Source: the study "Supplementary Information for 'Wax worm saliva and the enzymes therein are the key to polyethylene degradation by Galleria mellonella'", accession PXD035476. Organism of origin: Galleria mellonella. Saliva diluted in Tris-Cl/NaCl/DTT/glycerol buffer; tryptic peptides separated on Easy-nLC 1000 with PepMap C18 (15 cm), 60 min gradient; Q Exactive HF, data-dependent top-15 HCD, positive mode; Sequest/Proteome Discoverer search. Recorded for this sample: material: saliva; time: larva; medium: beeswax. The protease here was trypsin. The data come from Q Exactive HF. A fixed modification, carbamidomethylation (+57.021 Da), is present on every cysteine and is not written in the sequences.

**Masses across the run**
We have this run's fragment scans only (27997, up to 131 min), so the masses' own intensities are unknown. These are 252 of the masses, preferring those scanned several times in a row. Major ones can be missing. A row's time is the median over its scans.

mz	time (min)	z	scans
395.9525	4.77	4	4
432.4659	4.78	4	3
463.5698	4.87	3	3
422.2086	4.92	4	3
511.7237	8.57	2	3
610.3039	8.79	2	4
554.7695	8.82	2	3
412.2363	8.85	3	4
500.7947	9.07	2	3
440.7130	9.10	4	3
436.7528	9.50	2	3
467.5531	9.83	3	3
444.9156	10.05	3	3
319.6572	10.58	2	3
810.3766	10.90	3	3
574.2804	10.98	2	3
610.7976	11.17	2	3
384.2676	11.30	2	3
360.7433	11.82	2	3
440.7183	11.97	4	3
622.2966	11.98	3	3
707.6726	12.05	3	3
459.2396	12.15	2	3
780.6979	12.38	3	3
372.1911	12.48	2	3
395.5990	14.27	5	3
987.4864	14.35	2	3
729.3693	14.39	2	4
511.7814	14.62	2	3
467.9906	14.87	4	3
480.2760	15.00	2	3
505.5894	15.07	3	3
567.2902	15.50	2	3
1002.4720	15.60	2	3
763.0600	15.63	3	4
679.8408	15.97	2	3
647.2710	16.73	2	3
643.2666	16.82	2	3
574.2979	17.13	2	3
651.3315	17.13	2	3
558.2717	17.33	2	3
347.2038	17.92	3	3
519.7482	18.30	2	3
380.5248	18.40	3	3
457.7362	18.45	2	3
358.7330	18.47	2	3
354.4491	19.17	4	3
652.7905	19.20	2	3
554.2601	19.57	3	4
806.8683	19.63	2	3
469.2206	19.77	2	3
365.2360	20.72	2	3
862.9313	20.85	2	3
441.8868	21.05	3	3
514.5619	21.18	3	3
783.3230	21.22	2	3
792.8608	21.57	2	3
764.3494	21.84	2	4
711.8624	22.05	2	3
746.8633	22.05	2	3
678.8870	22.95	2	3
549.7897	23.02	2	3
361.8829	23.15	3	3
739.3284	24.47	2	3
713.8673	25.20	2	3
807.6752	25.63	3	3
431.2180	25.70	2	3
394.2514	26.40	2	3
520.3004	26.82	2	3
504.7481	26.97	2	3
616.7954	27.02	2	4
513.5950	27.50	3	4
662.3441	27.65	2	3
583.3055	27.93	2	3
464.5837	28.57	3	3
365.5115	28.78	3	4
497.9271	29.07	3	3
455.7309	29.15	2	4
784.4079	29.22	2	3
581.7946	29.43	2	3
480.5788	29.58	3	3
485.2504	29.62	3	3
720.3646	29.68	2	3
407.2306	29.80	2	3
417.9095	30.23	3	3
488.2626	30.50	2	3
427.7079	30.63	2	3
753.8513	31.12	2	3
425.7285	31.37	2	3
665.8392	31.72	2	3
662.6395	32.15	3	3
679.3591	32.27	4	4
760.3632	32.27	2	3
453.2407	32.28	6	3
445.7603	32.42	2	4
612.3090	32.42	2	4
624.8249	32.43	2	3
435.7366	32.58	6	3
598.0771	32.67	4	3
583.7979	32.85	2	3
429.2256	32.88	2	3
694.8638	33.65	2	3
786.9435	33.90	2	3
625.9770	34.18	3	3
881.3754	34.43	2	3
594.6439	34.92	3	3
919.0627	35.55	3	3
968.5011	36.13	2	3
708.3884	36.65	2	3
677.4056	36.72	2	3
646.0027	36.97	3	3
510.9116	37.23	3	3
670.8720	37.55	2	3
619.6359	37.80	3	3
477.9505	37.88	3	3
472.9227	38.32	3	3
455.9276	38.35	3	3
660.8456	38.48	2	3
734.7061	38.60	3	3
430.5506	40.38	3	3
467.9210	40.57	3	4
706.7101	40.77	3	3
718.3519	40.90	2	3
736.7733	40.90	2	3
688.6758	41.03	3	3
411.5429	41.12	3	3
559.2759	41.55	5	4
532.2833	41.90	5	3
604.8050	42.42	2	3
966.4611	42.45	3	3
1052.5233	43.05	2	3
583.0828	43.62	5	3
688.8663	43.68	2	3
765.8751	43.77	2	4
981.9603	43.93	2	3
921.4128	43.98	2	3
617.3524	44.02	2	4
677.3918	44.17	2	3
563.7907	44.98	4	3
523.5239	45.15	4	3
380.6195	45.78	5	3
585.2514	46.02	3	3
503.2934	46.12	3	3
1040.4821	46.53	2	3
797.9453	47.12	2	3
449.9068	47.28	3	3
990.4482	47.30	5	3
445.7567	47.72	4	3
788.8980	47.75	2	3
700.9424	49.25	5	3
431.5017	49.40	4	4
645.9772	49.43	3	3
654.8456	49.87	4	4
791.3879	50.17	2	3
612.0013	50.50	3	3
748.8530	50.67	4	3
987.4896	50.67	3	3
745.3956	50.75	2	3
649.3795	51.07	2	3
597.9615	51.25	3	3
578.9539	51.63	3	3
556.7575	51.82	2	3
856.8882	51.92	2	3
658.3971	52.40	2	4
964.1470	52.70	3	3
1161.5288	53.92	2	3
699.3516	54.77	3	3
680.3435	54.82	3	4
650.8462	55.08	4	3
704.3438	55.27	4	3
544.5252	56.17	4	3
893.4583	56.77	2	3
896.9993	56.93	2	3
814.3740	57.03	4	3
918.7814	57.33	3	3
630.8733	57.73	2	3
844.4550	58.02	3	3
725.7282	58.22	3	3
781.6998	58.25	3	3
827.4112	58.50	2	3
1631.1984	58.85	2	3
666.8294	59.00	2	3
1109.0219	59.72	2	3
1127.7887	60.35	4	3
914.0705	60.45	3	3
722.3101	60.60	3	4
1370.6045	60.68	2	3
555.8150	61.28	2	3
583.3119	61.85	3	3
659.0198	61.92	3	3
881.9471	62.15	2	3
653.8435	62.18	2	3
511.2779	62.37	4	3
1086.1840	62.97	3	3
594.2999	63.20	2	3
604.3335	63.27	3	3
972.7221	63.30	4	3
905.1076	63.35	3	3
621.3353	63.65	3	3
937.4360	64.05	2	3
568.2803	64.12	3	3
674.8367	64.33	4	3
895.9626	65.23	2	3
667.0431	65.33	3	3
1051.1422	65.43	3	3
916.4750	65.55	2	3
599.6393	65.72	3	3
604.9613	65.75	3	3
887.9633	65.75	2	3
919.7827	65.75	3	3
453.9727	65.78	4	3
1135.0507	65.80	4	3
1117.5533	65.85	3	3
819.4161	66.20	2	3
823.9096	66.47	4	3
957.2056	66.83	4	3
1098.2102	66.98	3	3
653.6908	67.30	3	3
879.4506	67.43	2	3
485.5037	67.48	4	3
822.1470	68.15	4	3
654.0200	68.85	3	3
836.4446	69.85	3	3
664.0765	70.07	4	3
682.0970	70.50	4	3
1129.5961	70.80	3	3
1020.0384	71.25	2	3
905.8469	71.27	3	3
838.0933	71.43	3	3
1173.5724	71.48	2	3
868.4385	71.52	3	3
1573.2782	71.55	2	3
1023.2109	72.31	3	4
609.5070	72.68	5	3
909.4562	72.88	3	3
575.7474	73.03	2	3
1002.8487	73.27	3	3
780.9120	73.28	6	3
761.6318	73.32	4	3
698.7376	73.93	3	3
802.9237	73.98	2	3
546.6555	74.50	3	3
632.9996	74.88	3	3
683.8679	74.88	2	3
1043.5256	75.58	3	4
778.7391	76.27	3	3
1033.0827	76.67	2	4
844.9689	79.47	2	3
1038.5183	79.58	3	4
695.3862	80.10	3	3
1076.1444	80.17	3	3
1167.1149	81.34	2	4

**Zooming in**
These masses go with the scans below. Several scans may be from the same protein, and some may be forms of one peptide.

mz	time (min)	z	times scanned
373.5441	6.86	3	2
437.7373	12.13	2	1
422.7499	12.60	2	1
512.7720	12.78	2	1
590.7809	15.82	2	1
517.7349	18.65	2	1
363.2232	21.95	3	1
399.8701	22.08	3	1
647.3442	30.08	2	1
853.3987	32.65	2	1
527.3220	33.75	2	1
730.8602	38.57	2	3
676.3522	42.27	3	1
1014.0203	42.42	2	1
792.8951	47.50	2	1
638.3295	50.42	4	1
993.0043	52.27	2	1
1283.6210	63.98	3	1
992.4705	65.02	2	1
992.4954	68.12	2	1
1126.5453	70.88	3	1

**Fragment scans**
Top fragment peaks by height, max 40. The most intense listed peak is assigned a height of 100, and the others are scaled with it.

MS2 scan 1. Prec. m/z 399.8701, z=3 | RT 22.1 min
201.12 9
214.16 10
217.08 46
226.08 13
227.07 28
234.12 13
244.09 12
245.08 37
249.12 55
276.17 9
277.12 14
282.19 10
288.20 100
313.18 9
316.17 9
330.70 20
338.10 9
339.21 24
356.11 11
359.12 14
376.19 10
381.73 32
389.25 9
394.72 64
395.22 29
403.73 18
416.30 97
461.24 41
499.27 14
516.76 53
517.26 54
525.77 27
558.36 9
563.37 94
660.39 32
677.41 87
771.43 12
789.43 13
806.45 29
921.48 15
Marked peaks: int(ED-CO) 217.08, int(EN-H2O) 226.08, int(ED-H2O) 227.07, int(EN) 244.09, int(ED) 245.08, a2 249.12, int(FK) 276.17, b2 277.12, y4++ 282.19, y2 288.20, y5-NH3++ 330.70, y5++ 339.21, int(DEN) 359.12, y6-H2O++ 394.72, y6-NH3++ 395.22, y6++ 403.73, y3 416.30, y7++ 461.24, y8-H2O++ 516.76, y8-H2O++ isotope 517.26, y8++ 525.77, y4 563.37, y5-NH3 660.39, y5 677.41, y6-NH3 789.43, y6 806.45, y7 921.48
Top candidate: FEDENFKLR (confident)
Source protein: Peptidyl-prolyl cis-trans isomerase (LOC113521595, A0A6J1X7S0)

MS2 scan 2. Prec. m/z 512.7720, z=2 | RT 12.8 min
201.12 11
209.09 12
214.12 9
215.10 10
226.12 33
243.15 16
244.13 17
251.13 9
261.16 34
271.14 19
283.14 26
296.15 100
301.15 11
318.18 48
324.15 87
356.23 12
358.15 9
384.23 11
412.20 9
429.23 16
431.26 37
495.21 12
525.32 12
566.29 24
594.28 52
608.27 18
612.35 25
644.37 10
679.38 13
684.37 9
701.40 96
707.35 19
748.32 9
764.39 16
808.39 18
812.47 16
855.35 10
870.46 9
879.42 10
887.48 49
Marked peaks: int(GGV) 214.12, y2-H2O 243.15, y2-NH3 244.13, y2 261.16, int(GGGV) 271.14, a2 296.15, y3-NH3 301.15, y3 318.18, b2 324.15, int(WGGG) 358.15, int(VLGN) 384.23, y4 431.26, b5 495.21, a6 566.29, b6 594.28, y7 644.37, y8-NH3 684.37, y8 701.40, b8 764.39, y9-NH3 870.46, y9 887.48
Top candidate: HWGGGVLGNK (confident)
Source protein: 60S ribosomal protein L7a (Rpl7A, A0A3G1T1E6)

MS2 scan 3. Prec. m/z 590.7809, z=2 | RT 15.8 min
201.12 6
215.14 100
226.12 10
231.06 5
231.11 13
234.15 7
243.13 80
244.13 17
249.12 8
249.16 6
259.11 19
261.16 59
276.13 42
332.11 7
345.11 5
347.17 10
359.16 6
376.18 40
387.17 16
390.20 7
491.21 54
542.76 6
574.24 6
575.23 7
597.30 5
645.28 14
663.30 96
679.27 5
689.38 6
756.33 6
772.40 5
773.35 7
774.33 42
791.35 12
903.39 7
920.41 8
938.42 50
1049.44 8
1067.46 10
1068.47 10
Marked peaks: nothing assigned
Top candidate: not identified

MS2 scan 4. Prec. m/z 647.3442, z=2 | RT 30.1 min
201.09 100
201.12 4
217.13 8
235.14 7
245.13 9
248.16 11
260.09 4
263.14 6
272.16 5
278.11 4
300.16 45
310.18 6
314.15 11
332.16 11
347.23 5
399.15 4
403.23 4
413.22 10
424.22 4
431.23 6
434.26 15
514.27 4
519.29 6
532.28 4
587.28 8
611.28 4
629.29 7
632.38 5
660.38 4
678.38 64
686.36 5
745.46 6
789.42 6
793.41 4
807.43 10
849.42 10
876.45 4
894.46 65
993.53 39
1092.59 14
Marked peaks: b2 201.09, int(VT) 201.12, int(PF-CO) 217.13, int(PF) 245.13, y2 248.16, a3 272.16, b3 300.16, int(PFS-H2O) 314.15, int(PFS) 332.16, y3 347.23, int(PFSV) 431.23, y4 434.26, int(PFSVT) 532.28, y6-H2O 660.38, y6 678.38, y7-H2O 789.42, y7 807.43, y8-H2O 876.45, y8 894.46, y9 993.53, y10 1092.59
Top candidate: AEVVSEPFSVTK isolated at M+1 (confident)
Source protein: Peptidyl-prolyl cis-trans isomerase (LOC113521595, A0A6J1X7S0)

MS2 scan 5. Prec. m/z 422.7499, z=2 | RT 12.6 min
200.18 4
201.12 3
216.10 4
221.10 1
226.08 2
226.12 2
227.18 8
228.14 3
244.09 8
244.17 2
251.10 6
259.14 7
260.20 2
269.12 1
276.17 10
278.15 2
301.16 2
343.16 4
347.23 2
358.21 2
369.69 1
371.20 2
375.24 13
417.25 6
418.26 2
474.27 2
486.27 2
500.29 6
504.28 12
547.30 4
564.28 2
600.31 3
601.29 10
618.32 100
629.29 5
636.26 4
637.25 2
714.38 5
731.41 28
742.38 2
Marked peaks: int(VT) 201.12, int(NE-CO) 216.10, int(NE-H2O) 226.08, b2 227.18, int(LN) 228.14, int(NE) 244.09, y2-NH3 259.14, y2 276.17, int(NEV) 343.16, y3-NH3 358.21, y3 375.24, y4-H2O 486.27, y4 504.28, y5-H2O 600.31, y5-NH3 601.29, y5 618.32, y6-NH3 714.38, y6 731.41
Top candidate: LLNEVTR (confident)
Source protein: SPARC (LOC113518918, A0ABM3MEK8)

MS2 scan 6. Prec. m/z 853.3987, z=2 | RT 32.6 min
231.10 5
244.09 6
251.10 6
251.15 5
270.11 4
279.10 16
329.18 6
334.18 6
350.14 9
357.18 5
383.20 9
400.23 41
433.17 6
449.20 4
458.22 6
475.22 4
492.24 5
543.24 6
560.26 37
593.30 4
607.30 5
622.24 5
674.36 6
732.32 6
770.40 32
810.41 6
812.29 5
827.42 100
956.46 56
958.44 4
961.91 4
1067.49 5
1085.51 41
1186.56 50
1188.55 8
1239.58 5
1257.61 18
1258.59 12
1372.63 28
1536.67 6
Marked peaks: int(TE) 231.10, int(YD-CO) 251.10, int(YD) 279.10, b3 334.18, int(YDA) 350.14, y3-NH3 383.20, y3 400.23, b4 449.20, y4-NH3 543.24, y4 560.26, b7-H2O 732.32, y6 770.40, y7-NH3 810.41, y7 827.42, y8 956.46, y9-H2O 1067.49, y9 1085.51, y10 1186.56, y11-H2O 1239.58, y11 1257.61, y12 1372.63
Top candidate: GLYDATEEGPICPQR (confident)
Source protein: Carboxylic ester hydrolase (LOC113519894, A0ABM3MZ31)

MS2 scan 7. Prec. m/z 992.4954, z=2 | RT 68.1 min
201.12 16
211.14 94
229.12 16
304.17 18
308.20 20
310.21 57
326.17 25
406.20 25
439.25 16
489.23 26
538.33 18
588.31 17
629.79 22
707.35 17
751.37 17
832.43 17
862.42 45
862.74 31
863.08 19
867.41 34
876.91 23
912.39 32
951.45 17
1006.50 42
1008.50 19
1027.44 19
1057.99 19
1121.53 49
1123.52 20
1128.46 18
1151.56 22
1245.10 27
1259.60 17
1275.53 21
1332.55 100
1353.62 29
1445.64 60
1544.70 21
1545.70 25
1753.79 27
Marked peaks: a2 201.12, b2 229.12, int(PIV) 310.21, b3 326.17, b4 439.25, b5 538.33, y7 912.39, y9 1128.46, y10 1275.53, y11 1332.55, y12 1445.64, y13 1544.70, y13 isotope 1545.70
Top candidate: DIPIVIGFTDAECETFR isolated at M+1 (probable)
Source protein: Carboxylic ester hydrolase (LOC113519894, A0ABM3MZ31)

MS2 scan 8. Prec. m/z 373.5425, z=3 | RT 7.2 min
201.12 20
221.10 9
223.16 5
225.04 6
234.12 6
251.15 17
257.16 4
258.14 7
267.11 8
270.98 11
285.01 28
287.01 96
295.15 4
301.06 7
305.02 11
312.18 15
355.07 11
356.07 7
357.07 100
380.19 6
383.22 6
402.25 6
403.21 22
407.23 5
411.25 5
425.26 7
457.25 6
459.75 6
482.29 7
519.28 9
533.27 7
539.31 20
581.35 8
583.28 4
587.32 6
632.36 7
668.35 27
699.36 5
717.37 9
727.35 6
Marked peaks: b2 201.12, int(LHE) 380.19, y3 402.25, y6++ 403.21, y7++ 459.75, y4 539.31, y5 668.35, b6-H2O 699.36, b6 717.37
Top candidate: SILHEHLNR (confident)
Source protein: Carboxypeptidase B-like (LOC113522132, A0A6J3C292)

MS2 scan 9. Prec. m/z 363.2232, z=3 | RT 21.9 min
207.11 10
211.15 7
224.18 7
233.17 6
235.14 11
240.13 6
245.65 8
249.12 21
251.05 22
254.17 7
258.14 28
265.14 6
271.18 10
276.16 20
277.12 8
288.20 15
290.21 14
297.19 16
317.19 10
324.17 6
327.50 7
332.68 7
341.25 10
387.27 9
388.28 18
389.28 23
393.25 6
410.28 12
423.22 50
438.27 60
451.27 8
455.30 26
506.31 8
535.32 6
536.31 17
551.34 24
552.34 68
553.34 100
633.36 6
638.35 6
Marked peaks: int(PL) 211.15, b2-H2O 224.18, int(FE-CO) 249.12, y2-H2O 258.14, y2 276.16, int(FE) 277.12, y5++ 317.19, b3 341.25, y3 423.22, b4-NH3 438.27, b4 455.30, b5-NH3 535.32, y4 536.31, b5 552.34, y5 633.36
Top candidate: KIVNPLFEK (confident)
Source protein: 60S ribosomal protein L7a (Rpl7A, A0A3G1T1E6)

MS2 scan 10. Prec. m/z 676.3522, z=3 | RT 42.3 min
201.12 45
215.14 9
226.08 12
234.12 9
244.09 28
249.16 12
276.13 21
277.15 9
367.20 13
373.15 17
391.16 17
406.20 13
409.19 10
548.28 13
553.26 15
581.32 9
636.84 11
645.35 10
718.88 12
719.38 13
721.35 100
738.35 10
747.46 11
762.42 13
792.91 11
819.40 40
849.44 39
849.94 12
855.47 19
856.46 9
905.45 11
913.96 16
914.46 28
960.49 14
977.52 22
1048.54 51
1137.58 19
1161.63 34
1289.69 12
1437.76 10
Marked peaks: b2 201.12, int(EN-H2O) 226.08, int(EN) 244.09, int(FQ) 276.13, y3 367.20, int(ENF-H2O) 373.15, int(ENF) 391.16, int(NFF) 409.19, y5 553.26, y11++ 581.32, y12-NH3++ 636.84, y12++ 645.35, y13++ 718.88, y13++ isotope 719.38, y7 721.35, b6 738.35, y8 849.44, y16-NH3++ 905.45, y16++ 913.96, y16++ isotope 914.46, y9-NH3 960.49, y10 1048.54, y11 1161.63, y12 1289.69
Top candidate: TVENFFQLAQKPAGEGYK (probable)
Source protein: Peptidyl-prolyl cis-trans isomerase (LOC113521595, A0A6J1X7S0)

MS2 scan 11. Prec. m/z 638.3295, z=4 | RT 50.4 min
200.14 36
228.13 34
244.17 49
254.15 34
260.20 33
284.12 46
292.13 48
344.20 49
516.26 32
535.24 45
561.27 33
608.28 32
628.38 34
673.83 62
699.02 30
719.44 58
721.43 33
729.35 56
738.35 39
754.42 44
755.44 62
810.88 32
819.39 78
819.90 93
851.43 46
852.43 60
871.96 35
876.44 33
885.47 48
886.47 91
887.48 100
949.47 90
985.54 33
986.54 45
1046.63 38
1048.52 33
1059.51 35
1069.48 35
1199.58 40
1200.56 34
Marked peaks: int(IGG) 228.13, a3 244.17, b3-H2O 254.15, y2 260.20, int(PVF) 344.20, y11++ 673.83, y12-NH3++ 729.35, y13-NH3++ 810.88, y13++ 819.39, y13++ isotope 819.90, y8 949.47, y10 1199.58
Top candidate: ASIGGAPVFLYQFSYHNDHSVIK (possible)
Source protein: Carboxylic ester hydrolase (LOC113519894, A0ABM3MZ31), if the peptide is right

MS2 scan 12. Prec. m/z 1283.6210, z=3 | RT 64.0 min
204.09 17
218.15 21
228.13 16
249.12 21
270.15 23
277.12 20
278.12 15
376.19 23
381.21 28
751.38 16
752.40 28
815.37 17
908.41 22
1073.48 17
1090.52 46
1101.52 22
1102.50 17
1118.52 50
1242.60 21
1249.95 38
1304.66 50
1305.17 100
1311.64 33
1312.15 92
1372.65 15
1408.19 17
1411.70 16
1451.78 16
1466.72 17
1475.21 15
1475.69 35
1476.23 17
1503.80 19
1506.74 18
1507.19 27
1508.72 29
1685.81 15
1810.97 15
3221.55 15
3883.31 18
Marked peaks: nothing assigned
Top candidate: unidentified

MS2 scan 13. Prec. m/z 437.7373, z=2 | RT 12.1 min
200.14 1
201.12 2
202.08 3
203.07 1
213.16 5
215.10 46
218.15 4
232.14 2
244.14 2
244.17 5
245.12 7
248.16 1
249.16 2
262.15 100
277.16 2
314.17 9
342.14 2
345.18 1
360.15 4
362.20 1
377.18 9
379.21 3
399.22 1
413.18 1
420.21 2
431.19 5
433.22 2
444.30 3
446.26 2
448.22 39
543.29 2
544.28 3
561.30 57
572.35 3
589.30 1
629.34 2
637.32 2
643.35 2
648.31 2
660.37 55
Marked peaks: int(DS) 203.07, int(VI) 213.16, b2 215.10, y2-H2O 244.14, y2-NH3 245.12, y2 262.15, b3 314.17, y3-NH3 360.15, y3 377.18, int(VIAD) 399.22, y4-NH3 431.19, y4 448.22, y5-H2O 543.29, y5-NH3 544.28, y5 561.30, y6-NH3 643.35, y6 660.37
Top candidate: DVVIADSR (confident)
Source protein: Peptidyl-prolyl cis-trans isomerase (LOC113521595, A0A6J1X7S0)

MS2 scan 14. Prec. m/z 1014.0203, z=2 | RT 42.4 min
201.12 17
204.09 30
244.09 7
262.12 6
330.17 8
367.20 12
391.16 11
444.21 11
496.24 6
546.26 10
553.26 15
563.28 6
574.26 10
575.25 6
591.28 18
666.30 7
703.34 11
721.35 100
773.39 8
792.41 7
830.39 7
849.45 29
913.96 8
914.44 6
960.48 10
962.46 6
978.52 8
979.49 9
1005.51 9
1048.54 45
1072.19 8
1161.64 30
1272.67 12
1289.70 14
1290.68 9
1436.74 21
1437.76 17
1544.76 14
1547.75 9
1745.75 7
Same neutral mass as scan 10, at another charge and at about the same time. Shared peaks include scan 10's y3, y5, y7, y8, y10, y11, y12 and y16++.
Marked peaks: b2 201.12, int(EN) 244.09, int(NF) 262.12, b3 330.17, y3 367.20, int(ENF) 391.16, b4 444.21, y4 496.24, y5 553.26, b5-NH3 574.26, b5 591.28, y7-H2O 703.34, y7 721.35, y14++ 792.41, y8 849.45, y16++ 913.96, y9-NH3 960.48, b8-NH3 962.46, b8 979.49, p-NH3++ 1005.51, y10 1048.54, y11 1161.64, y12-NH3 1272.67, y12 1289.70, y13 1436.74
Top candidate: TVENFFQLAQKPAGEGYK (confident)
Source protein: Peptidyl-prolyl cis-trans isomerase (LOC113521595, A0A6J1X7S0)

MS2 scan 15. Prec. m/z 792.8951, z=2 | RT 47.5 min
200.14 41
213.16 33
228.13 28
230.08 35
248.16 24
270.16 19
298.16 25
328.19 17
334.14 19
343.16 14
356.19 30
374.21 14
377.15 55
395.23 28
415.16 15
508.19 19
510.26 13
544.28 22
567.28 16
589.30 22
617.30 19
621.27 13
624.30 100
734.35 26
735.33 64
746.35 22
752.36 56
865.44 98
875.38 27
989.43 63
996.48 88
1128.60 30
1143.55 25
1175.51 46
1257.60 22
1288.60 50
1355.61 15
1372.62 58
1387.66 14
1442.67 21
Marked peaks: b2 213.16, int(DN) 230.08, y2 248.16, b3 328.19, int(IDN) 343.16, int(IQGG) 356.19, int(DNF) 377.15, y3 395.23, int(DNFM) 508.19, y4 510.26, y5 567.28, b5 589.30, y6 624.30, y7-H2O 734.35, y7-NH3 735.33, y7 752.36, y8 865.44, y9 996.48, y10 1143.55, y11 1257.60, y12-NH3 1355.61, y12 1372.62
Top candidate: VIDNFMIQGGDFTK (confident)
Source protein: Peptidyl-prolyl cis-trans isomerase (LOC113521595, A0A6J1X7S0)

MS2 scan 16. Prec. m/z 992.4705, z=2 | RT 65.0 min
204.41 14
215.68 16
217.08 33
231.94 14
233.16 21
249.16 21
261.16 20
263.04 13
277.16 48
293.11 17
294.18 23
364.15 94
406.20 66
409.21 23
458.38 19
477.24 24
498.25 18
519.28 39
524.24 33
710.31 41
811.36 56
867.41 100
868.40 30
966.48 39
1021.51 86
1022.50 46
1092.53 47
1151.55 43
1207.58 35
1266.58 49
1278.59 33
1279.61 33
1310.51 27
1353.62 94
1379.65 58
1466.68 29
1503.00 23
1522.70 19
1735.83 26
Marked peaks: b2 217.08, int(FL-CO) 233.16, int(FL) 261.16, y2-NH3 277.16, y2 294.18, b3 364.15, y3 409.21, b4 477.24, y4 524.24, y5 710.31, y6 811.36, y8 1021.51, y9 1092.53, y10 1207.58, y11 1278.59, y12 1379.65
Top candidate: TDFLQTADAPITWDDFK (confident)
Source protein: 3-oxoacyl-[acyl-carrier-protein] reductase FabG-like (LOC113515809, A0A6J1WLY6)

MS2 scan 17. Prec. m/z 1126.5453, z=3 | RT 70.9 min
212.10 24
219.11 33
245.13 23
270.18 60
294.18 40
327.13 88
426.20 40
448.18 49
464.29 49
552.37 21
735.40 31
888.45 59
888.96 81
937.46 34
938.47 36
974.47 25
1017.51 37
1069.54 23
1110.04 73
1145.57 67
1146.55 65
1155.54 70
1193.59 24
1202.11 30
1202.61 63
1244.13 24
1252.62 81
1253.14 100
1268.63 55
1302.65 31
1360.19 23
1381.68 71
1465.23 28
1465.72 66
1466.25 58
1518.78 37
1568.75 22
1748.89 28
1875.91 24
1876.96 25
Marked peaks: int(PN) 212.10, b2 219.11, y2 294.18, int(DPN) 327.13, int(PNDV) 426.20, b5 448.18, y4 464.29, y7 735.40, y9 937.46, y19++ 938.47, y21++ 1017.51, y23++ 1110.04, y24++ 1145.57, b25-NH3++ 1146.55, y11 1155.54, y25-NH3++ 1193.59, y25++ 1202.11, y25++ isotope 1202.61, y26-NH3++ 1244.13, y26++ 1252.62, y12 1268.63, y30++ 1465.23, y30++ isotope 1465.72, y14 1518.78, y19 1875.91
Top candidate: AFGGDPNDVTLAGQSAGAASAHLLSMSDAAEGLFK isolated at M+1 (likely); else AFGGDPN[Deamidated]DVTLAGQSAGAASAHLLSMSDAAEGLFK (unlikely)
The 1 Da shift has two readings: isotope or deamidation.
Source protein: Carboxylic ester hydrolase (LOC113519894, A0ABM3MZ31)

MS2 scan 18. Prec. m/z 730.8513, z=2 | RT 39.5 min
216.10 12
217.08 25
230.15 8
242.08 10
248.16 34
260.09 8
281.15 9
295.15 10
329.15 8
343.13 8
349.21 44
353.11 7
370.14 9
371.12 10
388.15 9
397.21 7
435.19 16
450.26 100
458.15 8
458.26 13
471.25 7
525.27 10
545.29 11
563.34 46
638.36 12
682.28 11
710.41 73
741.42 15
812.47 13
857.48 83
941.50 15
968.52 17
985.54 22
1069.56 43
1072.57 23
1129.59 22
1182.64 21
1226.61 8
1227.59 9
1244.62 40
Marked peaks: int(SQ) 216.10, b2 217.08, y2-H2O 230.15, int(N[Deamidated]GS-H2O) 242.08, y2 248.16, int(N[Deamidated]GS) 260.09, int(FF) 295.15, y3 349.21, b4-H2O 371.12, int(N[Deamidated]GSQ) 388.15, y4 450.26, b5-H2O 458.15, y5 563.34, y6 710.41, y7 857.48, y8-NH3 968.52, y8 985.54, y9 1072.57, y10 1129.59, y11-H2O 1226.61, y11-NH3 1227.59, y11 1244.62
Top candidate: DTN[Deamidated]GSQFFITTTK (confident)
Source protein: Peptidyl-prolyl cis-trans isomerase (LOC113521595, A0A6J1X7S0)

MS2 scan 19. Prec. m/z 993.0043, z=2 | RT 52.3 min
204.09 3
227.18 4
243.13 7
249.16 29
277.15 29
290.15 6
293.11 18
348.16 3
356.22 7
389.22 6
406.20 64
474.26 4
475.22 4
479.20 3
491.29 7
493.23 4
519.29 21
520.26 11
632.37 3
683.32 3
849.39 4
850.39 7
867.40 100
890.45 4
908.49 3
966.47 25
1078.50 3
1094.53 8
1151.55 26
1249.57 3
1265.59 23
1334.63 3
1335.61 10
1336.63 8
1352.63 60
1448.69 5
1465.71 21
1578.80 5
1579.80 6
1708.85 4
Marked peaks: nothing assigned
Top candidate: no reliable match
Several fragments fit a peptide of similar m/z: IYELLSNGQVPSYMVDR [z=2] - b2 277.15, y2 290.15, y3 389.22, b3 406.20, b4 519.29, b5 632.37, y5 683.32, y7 867.40, y8 966.47, y9 1094.53, y10 1151.55, y11 1265.59, y12 1352.63, y13 1465.71, y14 1578.80

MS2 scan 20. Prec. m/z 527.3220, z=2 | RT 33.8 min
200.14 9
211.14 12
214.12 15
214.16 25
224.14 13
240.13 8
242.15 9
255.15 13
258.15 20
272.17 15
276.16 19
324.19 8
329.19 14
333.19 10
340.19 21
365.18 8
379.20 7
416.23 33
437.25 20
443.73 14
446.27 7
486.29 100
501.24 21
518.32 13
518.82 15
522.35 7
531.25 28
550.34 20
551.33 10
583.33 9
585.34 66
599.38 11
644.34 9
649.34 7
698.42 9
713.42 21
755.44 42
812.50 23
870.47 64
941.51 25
Marked peaks: a2 214.16, b2-H2O 224.14, b2 242.15, y2-H2O 258.15, y2 276.16, b3-NH3 324.19, int(PLE) 340.19, b4-H2O 437.25, y4 486.29, p-H2O++ 518.32, p-H2O++ isotope 518.82, b5-H2O 550.34, y5 599.38, y6 713.42, y7 812.50
Top candidate: QLVNIPLEK (confident)
Source protein: Carboxylic ester hydrolase (LOC113519894, A0ABM3MZ31)

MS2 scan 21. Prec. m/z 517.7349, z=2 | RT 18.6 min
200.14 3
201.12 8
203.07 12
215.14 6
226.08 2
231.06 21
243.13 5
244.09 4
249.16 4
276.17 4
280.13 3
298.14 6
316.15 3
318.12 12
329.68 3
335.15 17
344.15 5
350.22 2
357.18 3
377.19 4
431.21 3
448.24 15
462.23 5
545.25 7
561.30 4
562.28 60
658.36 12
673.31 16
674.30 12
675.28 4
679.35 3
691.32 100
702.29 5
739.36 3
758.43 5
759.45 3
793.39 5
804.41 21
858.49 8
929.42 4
Marked peaks: a2 203.07, int(LE-CO) 215.14, b2 231.06, int(LE) 243.13, a3 316.15, b3 344.15, y5-NH3 545.25, y5 562.28, y6-H2O 673.31, y6-NH3 674.30, y6 691.32, y7 804.41
Top candidate: DDLEVDNSK (probable)
Source protein: BTB/POZ domain-containing protein 17 (LOC113510004, A0ABM3N3G1)

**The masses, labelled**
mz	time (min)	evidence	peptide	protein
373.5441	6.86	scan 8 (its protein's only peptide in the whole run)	SILHEHLNR	Carboxypeptidase B-like (A0A6J3C292) (rests on one peptide)
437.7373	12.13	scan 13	DVVIADSR	Peptidyl-prolyl cis-trans isomerase (A0A6J1X7S0)
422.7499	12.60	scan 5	LLNEVTR	SPARC (A0ABM3MEK8)
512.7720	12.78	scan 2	HWGGGVLGNK	Rpl7A
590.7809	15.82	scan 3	not assigned	-
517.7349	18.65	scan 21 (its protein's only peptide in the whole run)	DDLEVDNSK	BTB/POZ domain-containing protein 17 (A0ABM3N3G1) (rests on one peptide)
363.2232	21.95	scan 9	KIVNPLFEK	Rpl7A
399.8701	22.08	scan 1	FEDENFKLR	Peptidyl-prolyl cis-trans isomerase (A0A6J1X7S0)
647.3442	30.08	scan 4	AEVVSEPFSVTK isolated at M+1	Peptidyl-prolyl cis-trans isomerase (A0A6J1X7S0)
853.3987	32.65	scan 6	GLYDATEEGPICPQR	Carboxylic ester hydrolase (A0ABM3MZ31)
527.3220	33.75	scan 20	QLVNIPLEK	Carboxylic ester hydrolase (A0ABM3MZ31)
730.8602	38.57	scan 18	DTN[Deamidated]GSQFFITTTK	Peptidyl-prolyl cis-trans isomerase (A0A6J1X7S0)
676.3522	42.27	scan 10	TVENFFQLAQKPAGEGYK	Peptidyl-prolyl cis-trans isomerase (A0A6J1X7S0)
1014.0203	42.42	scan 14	TVENFFQLAQKPAGEGYK	Peptidyl-prolyl cis-trans isomerase (A0A6J1X7S0)
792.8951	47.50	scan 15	VIDNFMIQGGDFTK	Peptidyl-prolyl cis-trans isomerase (A0A6J1X7S0)
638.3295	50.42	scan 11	ASIGGAPVFLYQFSYHNDHSVIK (uncertain)	Carboxylic ester hydrolase (A0ABM3MZ31), if the peptide is right
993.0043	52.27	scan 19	not assigned	-
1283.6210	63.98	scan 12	not assigned	-
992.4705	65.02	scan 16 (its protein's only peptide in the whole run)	TDFLQTADAPITWDDFK	3-oxoacyl-[acyl-carrier-protein] reductase FabG-like (A0A6J1WLY6) (rests on one peptide)
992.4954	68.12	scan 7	DIPIVIGFTDAECETFR isolated at M+1	Carboxylic ester hydrolase (A0ABM3MZ31)
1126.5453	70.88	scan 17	AFGGDPNDVTLAGQSAGAASAHLLSMSDAAEGLFK isolated at M+1 (uncertain)	Carboxylic ester hydrolase (A0ABM3MZ31)

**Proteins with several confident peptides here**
- Scans 1, 4, 10, 13, 14, 15 and 18: 6 peptides of Peptidyl-prolyl cis-trans isomerase (LOC113521595, A0A6J1X7S0). These scans cover residues 58-75, 82-95, 109-117, 132-144 and 182-201 of its 205 residues.
- Scans 2 and 9: 2 peptides of 60S ribosomal protein L7a (Rpl7A, A0A3G1T1E6). These scans cover residues 28-36 and 238-247 of its 268 residues.
- Scans 6, 7, 17 and 20: 4 peptides of Carboxylic ester hydrolase (LOC113519894, A0ABM3MZ31). These scans cover residues 98-112, 244-278, 323-331 and 378-394 of its 601 residues. Scan 11 may belong here too.